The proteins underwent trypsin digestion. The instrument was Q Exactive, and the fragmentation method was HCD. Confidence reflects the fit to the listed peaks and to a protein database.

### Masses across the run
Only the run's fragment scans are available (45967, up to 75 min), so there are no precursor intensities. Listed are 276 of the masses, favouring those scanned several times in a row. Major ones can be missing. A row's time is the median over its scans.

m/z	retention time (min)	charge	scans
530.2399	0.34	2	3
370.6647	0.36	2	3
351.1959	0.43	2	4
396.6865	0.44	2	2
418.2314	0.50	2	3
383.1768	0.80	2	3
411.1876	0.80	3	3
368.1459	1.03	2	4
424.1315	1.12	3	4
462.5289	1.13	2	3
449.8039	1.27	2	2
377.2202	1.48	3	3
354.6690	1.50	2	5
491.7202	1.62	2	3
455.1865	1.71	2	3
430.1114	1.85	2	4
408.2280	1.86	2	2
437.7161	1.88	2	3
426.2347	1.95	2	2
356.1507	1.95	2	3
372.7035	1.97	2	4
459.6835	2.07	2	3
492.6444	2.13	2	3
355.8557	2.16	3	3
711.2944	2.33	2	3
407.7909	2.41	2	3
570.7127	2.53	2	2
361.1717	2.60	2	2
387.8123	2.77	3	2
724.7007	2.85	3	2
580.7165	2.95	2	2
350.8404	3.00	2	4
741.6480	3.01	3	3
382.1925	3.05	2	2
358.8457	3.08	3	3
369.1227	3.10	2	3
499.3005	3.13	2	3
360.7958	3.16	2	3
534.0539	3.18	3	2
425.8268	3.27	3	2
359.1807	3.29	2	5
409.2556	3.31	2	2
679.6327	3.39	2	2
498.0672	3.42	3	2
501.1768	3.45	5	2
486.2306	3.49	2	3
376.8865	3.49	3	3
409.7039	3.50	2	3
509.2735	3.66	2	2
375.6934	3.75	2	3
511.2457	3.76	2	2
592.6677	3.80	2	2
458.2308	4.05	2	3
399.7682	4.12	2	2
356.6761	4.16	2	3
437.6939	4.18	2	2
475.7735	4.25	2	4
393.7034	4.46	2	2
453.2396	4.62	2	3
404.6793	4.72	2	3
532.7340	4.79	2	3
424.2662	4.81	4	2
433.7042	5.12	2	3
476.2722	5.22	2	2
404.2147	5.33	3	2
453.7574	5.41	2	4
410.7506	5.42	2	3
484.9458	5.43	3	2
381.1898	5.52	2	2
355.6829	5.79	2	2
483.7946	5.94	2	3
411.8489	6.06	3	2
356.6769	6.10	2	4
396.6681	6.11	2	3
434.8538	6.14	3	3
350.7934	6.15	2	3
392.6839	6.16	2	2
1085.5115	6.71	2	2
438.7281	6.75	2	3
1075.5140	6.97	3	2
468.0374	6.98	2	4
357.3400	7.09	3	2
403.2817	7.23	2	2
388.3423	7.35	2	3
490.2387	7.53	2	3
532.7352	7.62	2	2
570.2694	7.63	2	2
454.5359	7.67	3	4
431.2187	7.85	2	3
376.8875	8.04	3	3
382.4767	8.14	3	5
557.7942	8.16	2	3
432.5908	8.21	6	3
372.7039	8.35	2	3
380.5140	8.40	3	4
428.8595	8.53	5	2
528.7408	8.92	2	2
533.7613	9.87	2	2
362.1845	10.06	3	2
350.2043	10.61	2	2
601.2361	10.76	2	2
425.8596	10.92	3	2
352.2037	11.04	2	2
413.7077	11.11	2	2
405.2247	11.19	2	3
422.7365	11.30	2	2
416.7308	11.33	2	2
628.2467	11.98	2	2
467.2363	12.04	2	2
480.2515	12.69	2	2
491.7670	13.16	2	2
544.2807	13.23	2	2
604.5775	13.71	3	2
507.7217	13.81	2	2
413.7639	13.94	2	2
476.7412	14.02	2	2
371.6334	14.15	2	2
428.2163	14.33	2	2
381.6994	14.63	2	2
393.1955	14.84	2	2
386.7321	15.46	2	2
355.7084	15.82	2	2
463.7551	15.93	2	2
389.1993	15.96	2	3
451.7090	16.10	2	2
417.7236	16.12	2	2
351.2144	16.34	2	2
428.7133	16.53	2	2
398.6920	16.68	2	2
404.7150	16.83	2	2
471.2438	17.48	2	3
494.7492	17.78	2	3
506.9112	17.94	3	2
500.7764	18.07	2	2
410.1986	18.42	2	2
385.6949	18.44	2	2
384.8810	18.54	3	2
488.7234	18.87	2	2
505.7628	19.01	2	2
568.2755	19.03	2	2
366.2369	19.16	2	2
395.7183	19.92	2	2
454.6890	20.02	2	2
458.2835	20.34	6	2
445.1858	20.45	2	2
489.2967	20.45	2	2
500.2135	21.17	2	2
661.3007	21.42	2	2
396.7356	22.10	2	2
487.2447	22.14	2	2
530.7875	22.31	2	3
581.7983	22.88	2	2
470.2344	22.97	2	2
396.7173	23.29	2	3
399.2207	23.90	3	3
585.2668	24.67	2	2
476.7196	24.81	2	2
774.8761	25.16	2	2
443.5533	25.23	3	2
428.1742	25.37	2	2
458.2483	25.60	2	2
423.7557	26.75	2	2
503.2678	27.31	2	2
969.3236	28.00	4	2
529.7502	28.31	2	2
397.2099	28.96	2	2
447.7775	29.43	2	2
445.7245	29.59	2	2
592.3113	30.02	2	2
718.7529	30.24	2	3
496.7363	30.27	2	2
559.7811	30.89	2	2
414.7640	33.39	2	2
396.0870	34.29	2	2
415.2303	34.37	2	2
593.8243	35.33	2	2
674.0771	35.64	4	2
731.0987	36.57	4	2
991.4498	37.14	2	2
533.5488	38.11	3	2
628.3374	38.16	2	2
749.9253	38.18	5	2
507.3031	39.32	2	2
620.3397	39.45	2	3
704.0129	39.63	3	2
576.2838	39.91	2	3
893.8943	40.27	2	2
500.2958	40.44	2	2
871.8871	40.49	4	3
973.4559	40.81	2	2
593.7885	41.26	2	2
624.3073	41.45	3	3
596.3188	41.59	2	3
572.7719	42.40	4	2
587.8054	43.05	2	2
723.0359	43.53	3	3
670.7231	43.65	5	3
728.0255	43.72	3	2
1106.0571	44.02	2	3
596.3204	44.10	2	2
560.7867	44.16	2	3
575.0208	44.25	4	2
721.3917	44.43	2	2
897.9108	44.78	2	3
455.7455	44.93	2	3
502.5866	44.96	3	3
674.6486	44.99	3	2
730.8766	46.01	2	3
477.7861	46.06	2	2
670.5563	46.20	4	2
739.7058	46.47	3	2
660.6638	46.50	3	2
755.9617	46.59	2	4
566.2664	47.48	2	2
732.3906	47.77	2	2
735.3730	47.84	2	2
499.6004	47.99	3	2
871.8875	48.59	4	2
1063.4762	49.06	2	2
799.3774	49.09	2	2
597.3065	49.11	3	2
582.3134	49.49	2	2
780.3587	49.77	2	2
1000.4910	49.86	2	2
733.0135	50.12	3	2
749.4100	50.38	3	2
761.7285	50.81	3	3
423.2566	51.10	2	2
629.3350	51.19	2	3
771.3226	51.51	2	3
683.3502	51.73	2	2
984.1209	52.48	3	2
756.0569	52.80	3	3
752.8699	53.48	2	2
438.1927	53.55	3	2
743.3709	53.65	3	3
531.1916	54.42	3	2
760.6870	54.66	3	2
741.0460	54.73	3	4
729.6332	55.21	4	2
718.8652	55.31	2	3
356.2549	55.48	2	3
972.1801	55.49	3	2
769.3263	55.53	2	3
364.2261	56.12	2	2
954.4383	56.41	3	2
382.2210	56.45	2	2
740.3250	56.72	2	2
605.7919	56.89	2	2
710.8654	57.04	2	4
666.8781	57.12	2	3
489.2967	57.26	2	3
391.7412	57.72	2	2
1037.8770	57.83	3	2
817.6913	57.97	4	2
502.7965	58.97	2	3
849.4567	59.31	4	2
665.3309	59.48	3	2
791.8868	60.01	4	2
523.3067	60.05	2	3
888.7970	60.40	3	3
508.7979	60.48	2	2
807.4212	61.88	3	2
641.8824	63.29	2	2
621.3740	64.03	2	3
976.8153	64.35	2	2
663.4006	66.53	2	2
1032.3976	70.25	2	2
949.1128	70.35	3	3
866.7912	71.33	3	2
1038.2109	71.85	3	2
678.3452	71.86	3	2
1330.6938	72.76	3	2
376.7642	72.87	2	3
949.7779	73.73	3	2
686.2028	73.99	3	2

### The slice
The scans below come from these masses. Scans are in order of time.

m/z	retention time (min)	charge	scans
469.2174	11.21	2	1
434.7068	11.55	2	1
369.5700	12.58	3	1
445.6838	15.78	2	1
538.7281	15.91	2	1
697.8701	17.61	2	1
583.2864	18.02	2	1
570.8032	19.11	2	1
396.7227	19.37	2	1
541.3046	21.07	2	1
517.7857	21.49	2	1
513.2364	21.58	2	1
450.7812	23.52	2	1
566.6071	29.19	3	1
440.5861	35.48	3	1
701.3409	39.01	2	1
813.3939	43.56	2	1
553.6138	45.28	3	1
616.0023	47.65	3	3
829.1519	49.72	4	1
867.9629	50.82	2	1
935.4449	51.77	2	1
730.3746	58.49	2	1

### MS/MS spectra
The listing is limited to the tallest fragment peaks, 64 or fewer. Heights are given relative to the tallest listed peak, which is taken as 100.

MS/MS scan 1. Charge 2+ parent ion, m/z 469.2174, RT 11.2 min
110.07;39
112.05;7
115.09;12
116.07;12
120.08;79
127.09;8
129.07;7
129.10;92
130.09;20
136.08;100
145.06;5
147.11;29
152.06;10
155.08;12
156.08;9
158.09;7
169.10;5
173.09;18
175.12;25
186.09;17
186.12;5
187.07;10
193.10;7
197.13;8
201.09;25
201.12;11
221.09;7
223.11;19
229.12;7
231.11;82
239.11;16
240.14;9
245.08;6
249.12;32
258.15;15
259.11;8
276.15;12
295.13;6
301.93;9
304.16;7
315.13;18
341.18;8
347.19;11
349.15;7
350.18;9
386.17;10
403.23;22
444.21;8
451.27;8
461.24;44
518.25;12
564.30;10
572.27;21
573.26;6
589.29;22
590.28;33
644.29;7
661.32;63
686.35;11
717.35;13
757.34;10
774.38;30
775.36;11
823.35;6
Peptide matches:
  YGQADVER [good]
Ions assigned: 175.12 = y1, 304.16 = y2, 403.23 = y3, 518.25 = y4, 589.29 = y5, 717.35 = y6, 774.38 = y7, 221.09 = b2, 349.15 = b3, 158.09 = y1-NH3, 572.27 = y5-NH3, 350.18 = y6-H2O^2, 757.34 = y7-NH3, 193.10 = a2, 315.13 = int(QAD), 136.08 = immonium Y
Likely interfering peptide: EFAENAEK, 2+, precursor 469.22. Ions: 147.11 = y1, 276.15 = y2, 347.19 = y3, 461.24 = y4, 590.28 = y5, 661.32 = y6

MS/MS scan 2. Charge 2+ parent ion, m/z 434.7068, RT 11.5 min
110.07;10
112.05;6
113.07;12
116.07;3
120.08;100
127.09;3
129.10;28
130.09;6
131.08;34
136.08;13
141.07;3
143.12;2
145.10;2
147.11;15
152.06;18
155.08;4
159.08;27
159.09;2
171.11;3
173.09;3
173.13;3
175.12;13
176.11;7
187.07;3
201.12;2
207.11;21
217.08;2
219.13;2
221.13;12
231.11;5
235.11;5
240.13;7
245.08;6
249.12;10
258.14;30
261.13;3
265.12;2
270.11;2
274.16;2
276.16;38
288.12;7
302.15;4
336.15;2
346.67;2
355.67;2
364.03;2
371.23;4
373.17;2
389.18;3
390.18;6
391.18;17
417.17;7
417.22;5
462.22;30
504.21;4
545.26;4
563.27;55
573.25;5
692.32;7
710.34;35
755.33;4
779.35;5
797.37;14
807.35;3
Peptide matches:
  ASFTADEK [firm]
Ions assigned: 147.11 = y1, 276.16 = y2, 391.18 = y3, 462.22 = y4, 563.27 = y5, 710.34 = y6, 355.67 = y6^2, 797.37 = y7, 159.08 = b2, 129.10 = y1-H2O, 130.09 = y1-NH3, 258.14 = y2-H2O, 373.17 = y3-H2O, 545.26 = y5-H2O, 692.32 = y6-H2O, 346.67 = y6-H2O^2, 779.35 = y7-H2O, 390.18 = y7-H2O^2, 141.07 = b2-H2O, 131.08 = a2, 145.10 = int(TA-CO), 155.08 = int(TA-H2O), 173.09 = int(TA), 187.07 = int(AD), 207.11 = int(SF-CO), 217.08 = int(DE-CO), 221.13 = int(FT-CO), 231.11 = int(FT-H2O), 235.11 = int(SF), 245.08 = int(DE), 249.12 = int(FT), 336.15 = int(SFT), 120.08 = immonium F

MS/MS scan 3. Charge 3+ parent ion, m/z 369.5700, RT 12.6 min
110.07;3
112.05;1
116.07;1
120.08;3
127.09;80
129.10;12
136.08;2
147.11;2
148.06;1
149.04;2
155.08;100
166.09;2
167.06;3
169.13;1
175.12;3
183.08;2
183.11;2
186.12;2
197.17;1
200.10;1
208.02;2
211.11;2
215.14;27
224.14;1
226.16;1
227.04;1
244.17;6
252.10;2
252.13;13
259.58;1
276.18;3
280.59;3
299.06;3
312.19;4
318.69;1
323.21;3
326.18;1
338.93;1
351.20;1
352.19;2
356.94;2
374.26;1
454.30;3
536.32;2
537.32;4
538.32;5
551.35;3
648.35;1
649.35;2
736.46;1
Peptide matches:
  KLEGKPPLPK [fair]
Ions assigned: 147.11 = y1, 244.17 = y2, 454.30 = y4, 551.35 = y5, 276.18 = y5^2, 736.46 = y7, 129.10 = y1-H2O, 226.16 = y2-H2O, 318.69 = b6-NH3^2

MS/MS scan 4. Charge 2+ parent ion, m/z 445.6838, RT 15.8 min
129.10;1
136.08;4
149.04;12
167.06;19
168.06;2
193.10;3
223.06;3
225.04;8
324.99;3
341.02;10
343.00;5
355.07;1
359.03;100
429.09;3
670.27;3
Peptide matches: not identified

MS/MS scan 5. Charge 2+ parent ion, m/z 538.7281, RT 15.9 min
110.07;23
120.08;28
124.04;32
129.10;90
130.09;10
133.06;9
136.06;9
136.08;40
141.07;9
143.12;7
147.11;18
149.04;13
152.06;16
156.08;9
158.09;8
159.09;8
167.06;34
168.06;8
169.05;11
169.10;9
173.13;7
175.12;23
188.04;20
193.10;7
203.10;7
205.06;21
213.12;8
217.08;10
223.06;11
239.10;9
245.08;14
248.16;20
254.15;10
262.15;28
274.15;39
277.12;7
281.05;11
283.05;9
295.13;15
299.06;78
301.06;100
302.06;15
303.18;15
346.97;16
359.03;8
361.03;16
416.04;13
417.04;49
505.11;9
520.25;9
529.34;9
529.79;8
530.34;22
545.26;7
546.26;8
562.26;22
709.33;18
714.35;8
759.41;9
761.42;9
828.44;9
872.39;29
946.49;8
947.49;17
Peptide matches:
  GM(ox)YFSGDGAR [firm]
Ions assigned: 175.12 = y1, 303.18 = y3, 562.26 = y6, 709.33 = y7, 872.39 = y8, 205.06 = b2, 158.09 = y1-NH3, 141.07 = b2-CH4SO, 120.08 = immonium F, 136.08 = immonium Y

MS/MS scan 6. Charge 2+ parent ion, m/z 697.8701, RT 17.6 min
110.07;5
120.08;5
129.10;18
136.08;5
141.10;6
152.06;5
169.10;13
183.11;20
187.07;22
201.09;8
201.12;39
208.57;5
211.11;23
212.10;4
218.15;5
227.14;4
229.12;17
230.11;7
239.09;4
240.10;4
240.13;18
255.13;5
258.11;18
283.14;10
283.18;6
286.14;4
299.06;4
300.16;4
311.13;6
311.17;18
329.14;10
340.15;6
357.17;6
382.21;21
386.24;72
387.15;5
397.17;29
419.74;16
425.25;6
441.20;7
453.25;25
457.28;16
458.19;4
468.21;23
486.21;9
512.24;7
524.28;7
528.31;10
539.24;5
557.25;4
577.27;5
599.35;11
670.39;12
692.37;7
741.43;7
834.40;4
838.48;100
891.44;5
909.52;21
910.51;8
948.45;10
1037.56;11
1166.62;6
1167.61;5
Peptide matches:
  EVEGAAPAAAAAPAAK [firm]
Ions assigned: 218.15 = y2, 386.24 = y4, 457.28 = y5, 528.31 = y6, 599.35 = y7, 670.39 = y8, 741.43 = y9, 838.48 = y10, 419.74 = y10^2, 909.52 = y11, 1037.56 = y13, 1166.62 = y14, 229.12 = b2, 486.21 = b5, 557.25 = b6, 129.10 = y1-H2O, 211.11 = b2-H2O, 340.15 = b3-H2O, 397.17 = b4-H2O, 468.21 = b5-H2O, 539.24 = b6-H2O, 201.12 = a2, 141.10 = int(AP-CO), 169.10 = int(AP), 187.07 = int(EG), 240.10 = int(EGA-H2O), 240.13 = int(AAP), 258.11 = int(EGA), 286.14 = int(VEG), 311.17 = int(AAPA), 329.14 = int(EGAA), 357.17 = int(VEGA), 382.21 = int(PAAAA), 453.25 = int(PAAAAA)

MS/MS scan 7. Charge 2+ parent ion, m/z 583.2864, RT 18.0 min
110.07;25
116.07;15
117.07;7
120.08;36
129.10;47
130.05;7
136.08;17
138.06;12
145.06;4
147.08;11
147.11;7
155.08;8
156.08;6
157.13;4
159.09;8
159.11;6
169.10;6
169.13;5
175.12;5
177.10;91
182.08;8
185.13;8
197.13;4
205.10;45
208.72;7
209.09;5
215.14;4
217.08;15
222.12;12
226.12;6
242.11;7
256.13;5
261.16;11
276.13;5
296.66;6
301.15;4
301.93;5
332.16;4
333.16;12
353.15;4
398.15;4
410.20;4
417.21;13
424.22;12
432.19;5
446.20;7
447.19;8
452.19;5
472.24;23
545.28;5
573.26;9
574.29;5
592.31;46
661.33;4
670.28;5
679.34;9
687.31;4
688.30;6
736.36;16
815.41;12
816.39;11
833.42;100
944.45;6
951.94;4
Peptide matches:
  GFQPGSPAYNK [firm]
Ions assigned: 147.11 = y1, 261.16 = y2, 424.22 = y3, 592.31 = y5, 296.66 = y5^2, 679.34 = y6, 736.36 = y7, 833.42 = y8, 417.21 = y8^2, 205.10 = b2, 333.16 = b3, 129.10 = y1-H2O, 661.33 = y6-H2O, 815.41 = y8-H2O, 816.39 = y8-NH3, 944.45 = y9-NH3, 472.24 = y9-H2O^2, 177.10 = a2, 117.07 = int(GS-CO), 145.06 = int(GS), 155.08 = int(PG), 169.10 = int(PA), 226.12 = int(QP), 242.11 = int(PGS), 256.13 = int(SPA), 276.13 = int(FQ), 332.16 = int(PAY), 410.20 = int(PGSPA), 446.20 = int(PAYN), 120.08 = immonium F, 136.08 = immonium Y

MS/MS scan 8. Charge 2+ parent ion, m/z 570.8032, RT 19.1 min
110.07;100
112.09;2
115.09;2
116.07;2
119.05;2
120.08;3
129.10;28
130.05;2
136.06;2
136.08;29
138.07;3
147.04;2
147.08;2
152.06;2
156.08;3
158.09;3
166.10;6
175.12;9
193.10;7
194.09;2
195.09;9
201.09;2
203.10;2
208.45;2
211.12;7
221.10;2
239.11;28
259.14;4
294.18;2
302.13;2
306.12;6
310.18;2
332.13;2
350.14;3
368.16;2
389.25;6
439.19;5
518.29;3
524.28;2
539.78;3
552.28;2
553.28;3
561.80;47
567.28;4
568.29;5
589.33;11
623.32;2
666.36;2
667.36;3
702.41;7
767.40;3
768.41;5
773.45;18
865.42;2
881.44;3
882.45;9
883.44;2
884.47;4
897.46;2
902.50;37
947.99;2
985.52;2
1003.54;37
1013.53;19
Peptide matches:
  HTEAIAELTR [firm]
Ions assigned: 175.12 = y1, 389.25 = y3, 518.29 = y4, 589.33 = y5, 702.41 = y6, 773.45 = y7, 902.50 = y8, 1003.54 = y9, 239.11 = b2, 368.16 = b3, 439.19 = b4, 552.28 = b5, 623.32 = b6, 158.09 = y1-NH3, 259.14 = y2-NH3, 985.52 = y9-H2O, 221.10 = b2-H2O, 350.14 = b3-H2O, 211.12 = a2, 561.80 = precursor-H2O^2, 201.09 = int(EA), 302.13 = int(TEA), 110.07 = immonium H, 112.09 = immonium R-NH3

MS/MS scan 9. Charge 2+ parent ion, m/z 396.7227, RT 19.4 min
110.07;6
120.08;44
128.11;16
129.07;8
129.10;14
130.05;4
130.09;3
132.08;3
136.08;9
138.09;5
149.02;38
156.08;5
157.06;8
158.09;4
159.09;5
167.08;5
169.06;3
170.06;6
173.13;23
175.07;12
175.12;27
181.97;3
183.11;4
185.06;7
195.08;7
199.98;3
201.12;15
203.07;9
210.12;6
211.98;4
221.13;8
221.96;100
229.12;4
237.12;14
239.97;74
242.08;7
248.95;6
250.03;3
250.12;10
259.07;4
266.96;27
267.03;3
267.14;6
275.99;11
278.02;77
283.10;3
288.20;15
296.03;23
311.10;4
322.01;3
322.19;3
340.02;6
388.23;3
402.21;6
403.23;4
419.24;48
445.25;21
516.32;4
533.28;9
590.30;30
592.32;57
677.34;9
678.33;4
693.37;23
Peptide matches:
  VTFGNVR [firm]
Ions assigned: 175.12 = y1, 388.23 = y3, 445.25 = y4, 592.32 = y5, 693.37 = y6, 201.12 = b2, 158.09 = y1-NH3, 183.11 = b2-H2O, 173.13 = a2, 120.08 = immonium F

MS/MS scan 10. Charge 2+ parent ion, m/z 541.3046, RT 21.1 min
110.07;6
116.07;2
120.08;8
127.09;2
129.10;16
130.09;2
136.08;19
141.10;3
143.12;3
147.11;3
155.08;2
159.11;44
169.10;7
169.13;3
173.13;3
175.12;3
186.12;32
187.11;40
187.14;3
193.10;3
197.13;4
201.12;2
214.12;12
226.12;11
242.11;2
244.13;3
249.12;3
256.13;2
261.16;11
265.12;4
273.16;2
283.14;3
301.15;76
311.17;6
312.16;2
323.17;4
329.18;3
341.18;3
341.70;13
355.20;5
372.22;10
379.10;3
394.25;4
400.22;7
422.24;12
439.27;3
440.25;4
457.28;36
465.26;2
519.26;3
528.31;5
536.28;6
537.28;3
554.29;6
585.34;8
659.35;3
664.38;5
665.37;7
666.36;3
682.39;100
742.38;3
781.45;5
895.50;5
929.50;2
Peptide matches:
  SVNVPGAPVNK [firm]
Ions assigned: 147.11 = y1, 261.16 = y2, 457.28 = y4, 528.31 = y5, 585.34 = y6, 682.39 = y7, 341.70 = y7^2, 781.45 = y8, 895.50 = y9, 187.11 = b2, 301.15 = b3, 400.22 = b4, 554.29 = b6, 129.10 = y1-H2O, 130.09 = y1-NH3, 244.13 = y2-NH3, 439.27 = y4-H2O, 440.25 = y4-NH3, 665.37 = y7-NH3, 169.10 = b2-H2O, 283.14 = b3-H2O, 536.28 = b6-H2O, 159.11 = a2, 273.16 = a3, 372.22 = a4, 127.09 = int(PG-CO), 155.08 = int(PG), 169.13 = int(VP-CO), 186.12 = int(VN-CO), 197.13 = int(VP), 214.12 = int(VN), 226.12 = int(PGA), 311.17 = int(NVP), 323.17 = int(PGAP), 422.24 = int(PGAPV)

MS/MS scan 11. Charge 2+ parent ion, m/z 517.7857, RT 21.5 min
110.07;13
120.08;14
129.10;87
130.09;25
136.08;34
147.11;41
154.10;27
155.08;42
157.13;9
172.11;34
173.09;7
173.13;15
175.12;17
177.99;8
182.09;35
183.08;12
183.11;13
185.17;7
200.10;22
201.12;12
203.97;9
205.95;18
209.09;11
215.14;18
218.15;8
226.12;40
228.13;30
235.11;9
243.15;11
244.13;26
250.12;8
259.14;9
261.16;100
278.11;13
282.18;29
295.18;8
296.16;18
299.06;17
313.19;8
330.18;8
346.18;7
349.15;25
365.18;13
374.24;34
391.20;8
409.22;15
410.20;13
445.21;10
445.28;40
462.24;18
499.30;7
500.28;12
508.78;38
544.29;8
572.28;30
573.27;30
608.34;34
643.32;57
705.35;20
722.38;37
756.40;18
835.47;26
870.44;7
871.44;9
Peptide matches:
  QALNYAINK [firm]
Ions assigned: 147.11 = y1, 261.16 = y2, 374.24 = y3, 445.28 = y4, 608.34 = y5, 722.38 = y6, 835.47 = y7, 200.10 = b2, 313.19 = b3, 129.10 = y1-H2O, 130.09 = y1-NH3, 243.15 = y2-H2O, 244.13 = y2-NH3, 705.35 = y6-NH3, 182.09 = b2-H2O, 183.08 = b2-NH3, 295.18 = b3-H2O, 296.16 = b3-NH3, 409.22 = b4-H2O, 410.20 = b4-NH3, 572.28 = b5-H2O, 573.27 = b5-NH3, 643.32 = b6-H2O, 756.40 = b7-H2O, 870.44 = b8-H2O, 871.44 = b8-NH3, 172.11 = a2, 508.78 = precursor-H2O^2, 228.13 = int(LN), 235.11 = int(YA), 250.12 = int(NY-CO), 278.11 = int(NY), 349.15 = int(NYA), 391.20 = int(LNY), 462.24 = int(ALNY), 136.08 = immonium Y

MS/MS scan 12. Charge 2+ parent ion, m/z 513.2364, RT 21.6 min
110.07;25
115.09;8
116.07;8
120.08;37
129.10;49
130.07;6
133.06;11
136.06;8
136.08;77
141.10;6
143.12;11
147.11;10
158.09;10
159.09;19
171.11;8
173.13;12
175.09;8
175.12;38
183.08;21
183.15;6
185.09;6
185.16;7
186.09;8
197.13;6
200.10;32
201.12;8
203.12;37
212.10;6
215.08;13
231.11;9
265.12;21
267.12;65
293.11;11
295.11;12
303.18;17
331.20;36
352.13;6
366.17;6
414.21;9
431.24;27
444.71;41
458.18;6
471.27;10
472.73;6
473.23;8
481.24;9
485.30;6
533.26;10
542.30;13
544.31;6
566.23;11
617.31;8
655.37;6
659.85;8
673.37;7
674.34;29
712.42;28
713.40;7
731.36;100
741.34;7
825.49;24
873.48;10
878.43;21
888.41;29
Peptide matches:
  M(ox)FGGWQQR [firm]
Ions assigned: 175.12 = y1, 303.18 = y2, 431.24 = y3, 617.31 = y4, 674.34 = y5, 731.36 = y6, 878.43 = y7, 295.11 = b2, 352.13 = b3, 158.09 = y1-NH3, 414.21 = y3-NH3, 231.11 = b2-CH4SO, 267.12 = a2, 120.08 = immonium F, 159.09 = immonium W

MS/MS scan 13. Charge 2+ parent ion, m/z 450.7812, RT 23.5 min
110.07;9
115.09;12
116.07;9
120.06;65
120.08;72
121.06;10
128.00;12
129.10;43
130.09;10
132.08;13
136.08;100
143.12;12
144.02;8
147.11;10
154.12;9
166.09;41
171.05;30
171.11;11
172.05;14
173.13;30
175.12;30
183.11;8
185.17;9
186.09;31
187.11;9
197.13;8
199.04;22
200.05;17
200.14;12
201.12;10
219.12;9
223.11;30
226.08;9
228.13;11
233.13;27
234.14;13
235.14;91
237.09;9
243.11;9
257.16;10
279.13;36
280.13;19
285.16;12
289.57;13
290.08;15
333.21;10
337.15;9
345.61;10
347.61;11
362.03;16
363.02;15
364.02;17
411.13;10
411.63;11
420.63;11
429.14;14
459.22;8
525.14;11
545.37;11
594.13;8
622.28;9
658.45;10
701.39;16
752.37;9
Peptide matches:
  NQLVIVSK [good]
Ions assigned: 147.11 = y1, 234.14 = y2, 333.21 = y3, 545.37 = y5, 658.45 = y6, 243.11 = b2, 129.10 = y1-H2O, 130.09 = y1-NH3, 226.08 = b2-NH3

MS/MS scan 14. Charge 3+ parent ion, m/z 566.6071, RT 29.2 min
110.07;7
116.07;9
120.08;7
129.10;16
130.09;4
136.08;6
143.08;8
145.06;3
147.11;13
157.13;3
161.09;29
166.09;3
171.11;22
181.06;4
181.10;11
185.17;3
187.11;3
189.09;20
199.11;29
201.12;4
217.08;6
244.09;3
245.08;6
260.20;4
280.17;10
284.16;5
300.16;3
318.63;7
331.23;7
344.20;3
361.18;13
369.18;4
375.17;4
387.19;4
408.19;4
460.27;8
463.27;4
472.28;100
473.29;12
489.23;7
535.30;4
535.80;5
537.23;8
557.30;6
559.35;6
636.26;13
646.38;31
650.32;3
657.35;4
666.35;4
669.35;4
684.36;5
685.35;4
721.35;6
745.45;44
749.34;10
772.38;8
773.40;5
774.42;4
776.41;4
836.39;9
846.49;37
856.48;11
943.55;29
Peptide matches:
  M(ox)VHHDIIDAIENM(ox)K [firm]
Ions assigned: 147.11 = y1, 408.19 = y3, 537.23 = y4, 650.32 = y5, 721.35 = y6, 361.18 = y6^2, 836.39 = y7, 636.26 = b5, 318.63 = b5^2, 749.34 = b6, 375.17 = b6^2, 489.23 = b8^2, 129.10 = y1-H2O, 130.09 = y1-NH3, 344.20 = y3-CH4SO, 772.38 = y7-CH4SO, 110.07 = immonium H

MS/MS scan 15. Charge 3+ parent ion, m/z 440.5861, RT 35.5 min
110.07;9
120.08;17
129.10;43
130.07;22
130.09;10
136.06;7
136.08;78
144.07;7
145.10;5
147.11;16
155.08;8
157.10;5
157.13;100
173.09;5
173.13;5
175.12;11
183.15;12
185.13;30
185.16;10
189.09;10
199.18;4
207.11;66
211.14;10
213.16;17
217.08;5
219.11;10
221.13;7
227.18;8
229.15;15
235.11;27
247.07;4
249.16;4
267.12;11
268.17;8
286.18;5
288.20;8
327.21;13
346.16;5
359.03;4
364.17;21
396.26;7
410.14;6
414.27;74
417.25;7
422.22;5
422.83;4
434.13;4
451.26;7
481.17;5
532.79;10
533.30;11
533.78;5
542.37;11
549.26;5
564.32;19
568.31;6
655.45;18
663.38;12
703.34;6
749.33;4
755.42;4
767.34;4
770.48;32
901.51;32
Peptide matches:
  ALAYMDLKPGIK [firm]
Ions assigned: 147.11 = y1, 414.27 = y4, 542.37 = y5, 655.45 = y6, 770.48 = y7, 901.51 = y8, 451.26 = y8^2, 532.79 = y9^2, 568.31 = y10^2, 185.13 = b2, 129.10 = y1-H2O, 130.09 = y1-NH3, 157.13 = a2, 155.08 = int(PG), 207.11 = int(AY-CO), 235.11 = int(AY), 247.07 = int(MD), 268.17 = int(PGI), 410.14 = int(YMD), 136.08 = immonium Y, 533.30 = y9^2 13C

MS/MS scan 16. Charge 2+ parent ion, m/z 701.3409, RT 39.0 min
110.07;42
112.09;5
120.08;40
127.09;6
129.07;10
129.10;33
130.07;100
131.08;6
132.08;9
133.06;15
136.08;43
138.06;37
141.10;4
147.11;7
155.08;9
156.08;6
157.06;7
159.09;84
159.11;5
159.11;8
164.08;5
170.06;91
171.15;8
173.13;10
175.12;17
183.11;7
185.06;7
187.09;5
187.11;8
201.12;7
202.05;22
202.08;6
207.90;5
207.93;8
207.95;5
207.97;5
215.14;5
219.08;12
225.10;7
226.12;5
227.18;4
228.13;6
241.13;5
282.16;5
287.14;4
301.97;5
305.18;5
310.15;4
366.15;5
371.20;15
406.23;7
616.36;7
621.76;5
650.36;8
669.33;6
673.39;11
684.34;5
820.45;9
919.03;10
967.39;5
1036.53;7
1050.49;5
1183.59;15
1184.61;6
Peptide matches:
  AM(ox)FSEFGPITSAK [good]
Ions assigned: 147.11 = y1, 305.18 = y3, 406.23 = y4, 616.36 = y6, 673.39 = y7, 820.45 = y8, 1036.53 = y10, 1183.59 = y11, 219.08 = b2, 366.15 = b3, 129.10 = y1-H2O, 201.12 = y2-NH3, 155.08 = b2-CH4SO, 120.08 = immonium F

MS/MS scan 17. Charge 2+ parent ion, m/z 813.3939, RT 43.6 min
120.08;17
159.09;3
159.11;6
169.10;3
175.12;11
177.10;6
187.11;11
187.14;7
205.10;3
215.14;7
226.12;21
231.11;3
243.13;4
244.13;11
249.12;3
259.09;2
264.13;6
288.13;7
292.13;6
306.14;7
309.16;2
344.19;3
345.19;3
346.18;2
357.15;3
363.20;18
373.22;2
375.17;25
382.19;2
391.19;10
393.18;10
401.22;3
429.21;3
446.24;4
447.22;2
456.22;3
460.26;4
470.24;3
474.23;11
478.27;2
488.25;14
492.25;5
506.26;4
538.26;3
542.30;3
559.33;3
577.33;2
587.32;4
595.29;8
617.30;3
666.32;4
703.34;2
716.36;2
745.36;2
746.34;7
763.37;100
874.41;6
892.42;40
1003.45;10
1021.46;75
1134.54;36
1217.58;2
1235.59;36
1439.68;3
Peptide matches:
  VSGFTIEEPAGFSER [firm]
Ions assigned: 175.12 = y1, 538.26 = y4, 595.29 = y5, 666.32 = y6, 763.37 = y7, 382.19 = y7^2, 892.42 = y8, 1021.46 = y9, 1134.54 = y10, 1439.68 = y13, 187.11 = b2, 244.13 = b3, 391.19 = b4, 492.25 = b5, 1235.59 = b12, 745.36 = y7-H2O, 746.34 = y7-NH3, 874.41 = y8-H2O, 1003.45 = y9-H2O, 169.10 = b2-H2O, 226.12 = b3-H2O, 474.23 = b5-H2O, 587.32 = b6-H2O, 716.36 = b7-H2O, 1217.58 = b12-H2O, 159.11 = a2, 363.20 = a4, 177.10 = int(GF-CO), 187.14 = int(TI-CO), 205.10 = int(GF), 215.14 = int(TI), 231.11 = int(FT-H2O), 243.13 = int(IE), 249.12 = int(FT), 259.09 = int(EE), 288.13 = int(GFT-H2O), 292.13 = int(SGF), 306.14 = int(GFT), 393.18 = int(SGFT), 120.08 = immonium F

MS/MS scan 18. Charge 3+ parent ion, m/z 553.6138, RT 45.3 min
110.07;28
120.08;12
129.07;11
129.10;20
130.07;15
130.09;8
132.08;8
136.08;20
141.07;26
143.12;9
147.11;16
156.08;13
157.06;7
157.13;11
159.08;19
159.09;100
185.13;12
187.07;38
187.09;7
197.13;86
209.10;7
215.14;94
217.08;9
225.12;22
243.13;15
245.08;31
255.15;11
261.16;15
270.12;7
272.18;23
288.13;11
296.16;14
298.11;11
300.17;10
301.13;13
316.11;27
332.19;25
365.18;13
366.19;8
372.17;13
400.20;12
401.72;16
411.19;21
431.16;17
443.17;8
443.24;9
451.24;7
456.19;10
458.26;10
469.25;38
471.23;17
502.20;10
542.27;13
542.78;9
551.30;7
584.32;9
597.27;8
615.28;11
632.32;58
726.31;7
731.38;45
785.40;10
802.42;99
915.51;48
Peptide matches:
  ELADEWLAVYHANK [firm]
Ions assigned: 147.11 = y1, 261.16 = y2, 332.19 = y3, 469.25 = y4, 632.32 = y5, 731.38 = y6, 366.19 = y6^2, 802.42 = y7, 401.72 = y7^2, 915.51 = y8, 458.26 = y8^2, 551.30 = y9^2, 243.13 = b2, 129.10 = y1-H2O, 130.09 = y1-NH3, 451.24 = y4-H2O, 615.28 = y5-NH3, 785.40 = y7-NH3, 542.78 = y9-NH3^2, 225.12 = b2-H2O, 296.16 = b3-H2O, 726.31 = b6-H2O, 215.14 = a2, 157.13 = int(LA-CO), 159.08 = int(AD-CO), 185.13 = int(LA), 187.07 = int(AD), 209.10 = int(HA), 217.08 = int(DE-CO), 245.08 = int(DE), 272.18 = int(WL-CO), 300.17 = int(WL), 301.13 = int(YH), 316.11 = int(ADE), 372.17 = int(YHA), 400.20 = int(VYH), 431.16 = int(DEW), 471.23 = int(AVYH), 502.20 = int(ADEW), 110.07 = immonium H, 136.08 = immonium Y, 159.09 = immonium W

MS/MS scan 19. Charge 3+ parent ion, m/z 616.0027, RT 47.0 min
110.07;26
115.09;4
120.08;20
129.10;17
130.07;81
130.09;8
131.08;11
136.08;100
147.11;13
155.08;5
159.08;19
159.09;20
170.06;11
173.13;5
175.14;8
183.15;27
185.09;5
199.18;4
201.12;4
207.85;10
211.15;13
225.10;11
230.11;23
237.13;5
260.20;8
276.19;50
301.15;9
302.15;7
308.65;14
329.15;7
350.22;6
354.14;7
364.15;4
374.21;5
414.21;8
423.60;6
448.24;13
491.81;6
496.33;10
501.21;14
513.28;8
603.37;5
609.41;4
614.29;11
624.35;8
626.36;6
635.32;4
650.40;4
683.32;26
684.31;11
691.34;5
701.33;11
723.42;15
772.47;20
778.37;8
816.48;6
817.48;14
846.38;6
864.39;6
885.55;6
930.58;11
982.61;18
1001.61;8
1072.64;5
Peptide matches:
  HSEFISYPIYLHVLK [firm]
Ions assigned: 147.11 = y1, 260.20 = y2, 496.33 = y4, 609.41 = y5, 772.47 = y6, 885.55 = y7, 982.61 = y8, 491.81 = y8^2, 225.10 = b2, 354.14 = b3, 501.21 = b4, 614.29 = b5, 701.33 = b6, 864.39 = b7, 129.10 = y1-H2O, 130.09 = y1-NH3, 683.32 = b6-H2O, 846.38 = b7-H2O, 350.22 = int(LHV), 364.15 = int(SEF), 374.21 = int(YPI), 414.21 = int(YLH), 513.28 = int(YLHV), 624.35 = int(PIYLH), 723.42 = int(PIYLHV), 110.07 = immonium H, 120.08 = immonium F, 136.08 = immonium Y

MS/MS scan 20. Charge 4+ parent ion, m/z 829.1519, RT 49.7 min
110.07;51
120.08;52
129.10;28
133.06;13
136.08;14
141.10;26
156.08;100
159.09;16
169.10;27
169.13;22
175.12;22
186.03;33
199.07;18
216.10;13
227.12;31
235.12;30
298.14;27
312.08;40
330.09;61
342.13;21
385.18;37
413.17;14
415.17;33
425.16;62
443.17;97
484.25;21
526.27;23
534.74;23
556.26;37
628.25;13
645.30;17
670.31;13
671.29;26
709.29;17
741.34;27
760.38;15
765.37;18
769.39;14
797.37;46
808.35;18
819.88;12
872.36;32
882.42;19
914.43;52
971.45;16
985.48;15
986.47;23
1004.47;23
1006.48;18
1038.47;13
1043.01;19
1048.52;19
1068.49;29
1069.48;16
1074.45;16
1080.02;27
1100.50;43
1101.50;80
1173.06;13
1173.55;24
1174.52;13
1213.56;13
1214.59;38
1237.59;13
Peptide matches:
  APEDSQLVESVFALPHPQDGKPVYGM(ox)SQDR [firm]
Ions assigned: 175.12 = y1, 709.29 = y6, 872.36 = y7, 1068.49 = y9, 534.74 = y9^2, 797.37 = y14^2, 914.43 = y16^2, 1006.48 = y18^2, 1080.02 = y19^2, 1173.06 = y21^2, 1237.59 = y22^2, 169.10 = b2, 298.14 = b3, 413.17 = b4, 628.25 = b6, 741.34 = b7, 808.35 = y7-CH4SO, 1004.47 = y9-CH4SO, 765.37 = y14-CH4SO^2, 1038.47 = b10-H2O, 141.10 = a2, 342.13 = int(PED), 110.07 = immonium H, 120.08 = immonium F, 136.08 = immonium Y, 1173.55 = y21^2 13C

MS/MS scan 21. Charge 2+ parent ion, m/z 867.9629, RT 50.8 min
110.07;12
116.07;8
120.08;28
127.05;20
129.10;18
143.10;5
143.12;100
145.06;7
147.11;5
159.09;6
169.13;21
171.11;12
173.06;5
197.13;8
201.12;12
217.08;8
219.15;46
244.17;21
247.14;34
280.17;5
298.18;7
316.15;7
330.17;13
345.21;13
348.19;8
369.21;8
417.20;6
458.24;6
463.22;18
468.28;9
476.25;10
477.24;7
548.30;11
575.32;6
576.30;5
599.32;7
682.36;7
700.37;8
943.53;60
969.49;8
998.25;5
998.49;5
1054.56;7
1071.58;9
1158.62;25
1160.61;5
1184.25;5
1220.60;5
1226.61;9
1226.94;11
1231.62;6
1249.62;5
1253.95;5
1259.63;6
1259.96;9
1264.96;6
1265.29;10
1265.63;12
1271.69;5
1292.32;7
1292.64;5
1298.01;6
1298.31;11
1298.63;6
Peptide matches:
  FVTDLSQPVTAVMTPK selected as M+1 [firm]
Ions assigned: 147.11 = y1, 244.17 = y2, 345.21 = y3, 476.25 = y4, 575.32 = y5, 943.53 = y9, 1071.58 = y10, 1158.62 = y11, 247.14 = b2, 348.19 = b3, 463.22 = b4, 576.30 = b5, 129.10 = y1-H2O, 458.24 = y4-H2O, 1054.56 = y10-NH3, 219.15 = a2, 548.30 = a5, 280.17 = int(PVT-H2O), 298.18 = int(PVT), 316.15 = int(VTD), 330.17 = int(TDL), 369.21 = int(PVTA), 417.20 = int(TDLS), 468.28 = int(PVTAV), 599.32 = int(PVTAVM), 120.08 = immonium F

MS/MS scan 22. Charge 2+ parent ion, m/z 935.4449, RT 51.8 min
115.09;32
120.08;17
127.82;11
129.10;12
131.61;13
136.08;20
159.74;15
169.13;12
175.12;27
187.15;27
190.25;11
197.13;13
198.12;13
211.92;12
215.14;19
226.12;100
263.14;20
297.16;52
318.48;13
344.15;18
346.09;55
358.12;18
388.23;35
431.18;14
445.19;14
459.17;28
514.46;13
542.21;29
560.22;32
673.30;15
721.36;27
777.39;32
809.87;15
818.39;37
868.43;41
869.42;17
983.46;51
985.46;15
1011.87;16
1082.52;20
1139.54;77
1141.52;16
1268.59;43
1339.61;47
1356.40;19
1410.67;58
Peptide matches:
  FSPQAAEGVDFFADNVR [firm]
Ions assigned: 175.12 = y1, 388.23 = y3, 721.36 = y6, 868.43 = y7, 983.46 = y8, 1082.52 = y9, 1139.54 = y10, 1268.59 = y11, 1339.61 = y12, 1410.67 = y13, 818.39 = y15^2, 809.87 = y15-NH3^2, 869.42 = b9-H2O, 198.12 = int(PQ-CO), 226.12 = int(PQ), 297.16 = int(PQA), 120.08 = immonium F

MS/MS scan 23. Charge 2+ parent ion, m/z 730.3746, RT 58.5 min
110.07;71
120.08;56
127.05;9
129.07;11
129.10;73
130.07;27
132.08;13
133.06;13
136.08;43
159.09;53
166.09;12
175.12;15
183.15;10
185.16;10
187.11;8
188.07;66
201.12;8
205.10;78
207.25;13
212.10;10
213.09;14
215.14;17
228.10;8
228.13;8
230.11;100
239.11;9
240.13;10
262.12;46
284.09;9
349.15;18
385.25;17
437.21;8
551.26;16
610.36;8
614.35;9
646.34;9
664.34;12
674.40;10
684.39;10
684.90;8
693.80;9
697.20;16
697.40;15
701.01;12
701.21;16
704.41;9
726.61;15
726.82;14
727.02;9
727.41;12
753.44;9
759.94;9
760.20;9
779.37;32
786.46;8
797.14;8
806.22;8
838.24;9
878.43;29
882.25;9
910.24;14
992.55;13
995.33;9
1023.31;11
Peptide matches: no confident match

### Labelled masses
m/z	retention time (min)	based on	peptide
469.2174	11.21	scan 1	YGQADVER
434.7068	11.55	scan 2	ASFTADEK
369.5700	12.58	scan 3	KLEGKPPLPK (uncertain)
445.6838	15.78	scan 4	no label
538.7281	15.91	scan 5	GM(ox)YFSGDGAR
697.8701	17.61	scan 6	EVEGAAPAAAAAPAAK
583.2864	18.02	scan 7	GFQPGSPAYNK
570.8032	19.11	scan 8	HTEAIAELTR
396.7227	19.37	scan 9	VTFGNVR
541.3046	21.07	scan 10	SVNVPGAPVNK
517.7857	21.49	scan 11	QALNYAINK
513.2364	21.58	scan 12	M(ox)FGGWQQR
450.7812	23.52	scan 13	NQLVIVSK
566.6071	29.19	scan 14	M(ox)VHHDIIDAIENM(ox)K
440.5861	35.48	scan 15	ALAYMDLKPGIK
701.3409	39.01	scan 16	AM(ox)FSEFGPITSAK
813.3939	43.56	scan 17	VSGFTIEEPAGFSER
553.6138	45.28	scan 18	ELADEWLAVYHANK
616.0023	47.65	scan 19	HSEFISYPIYLHVLK
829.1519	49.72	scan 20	APEDSQLVESVFALPHPQDGKPVYGM(ox)SQDR
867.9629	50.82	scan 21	FVTDLSQPVTAVMTPK selected as M+1
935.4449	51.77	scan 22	FSPQAAEGVDFFADNVR
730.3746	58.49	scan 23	no label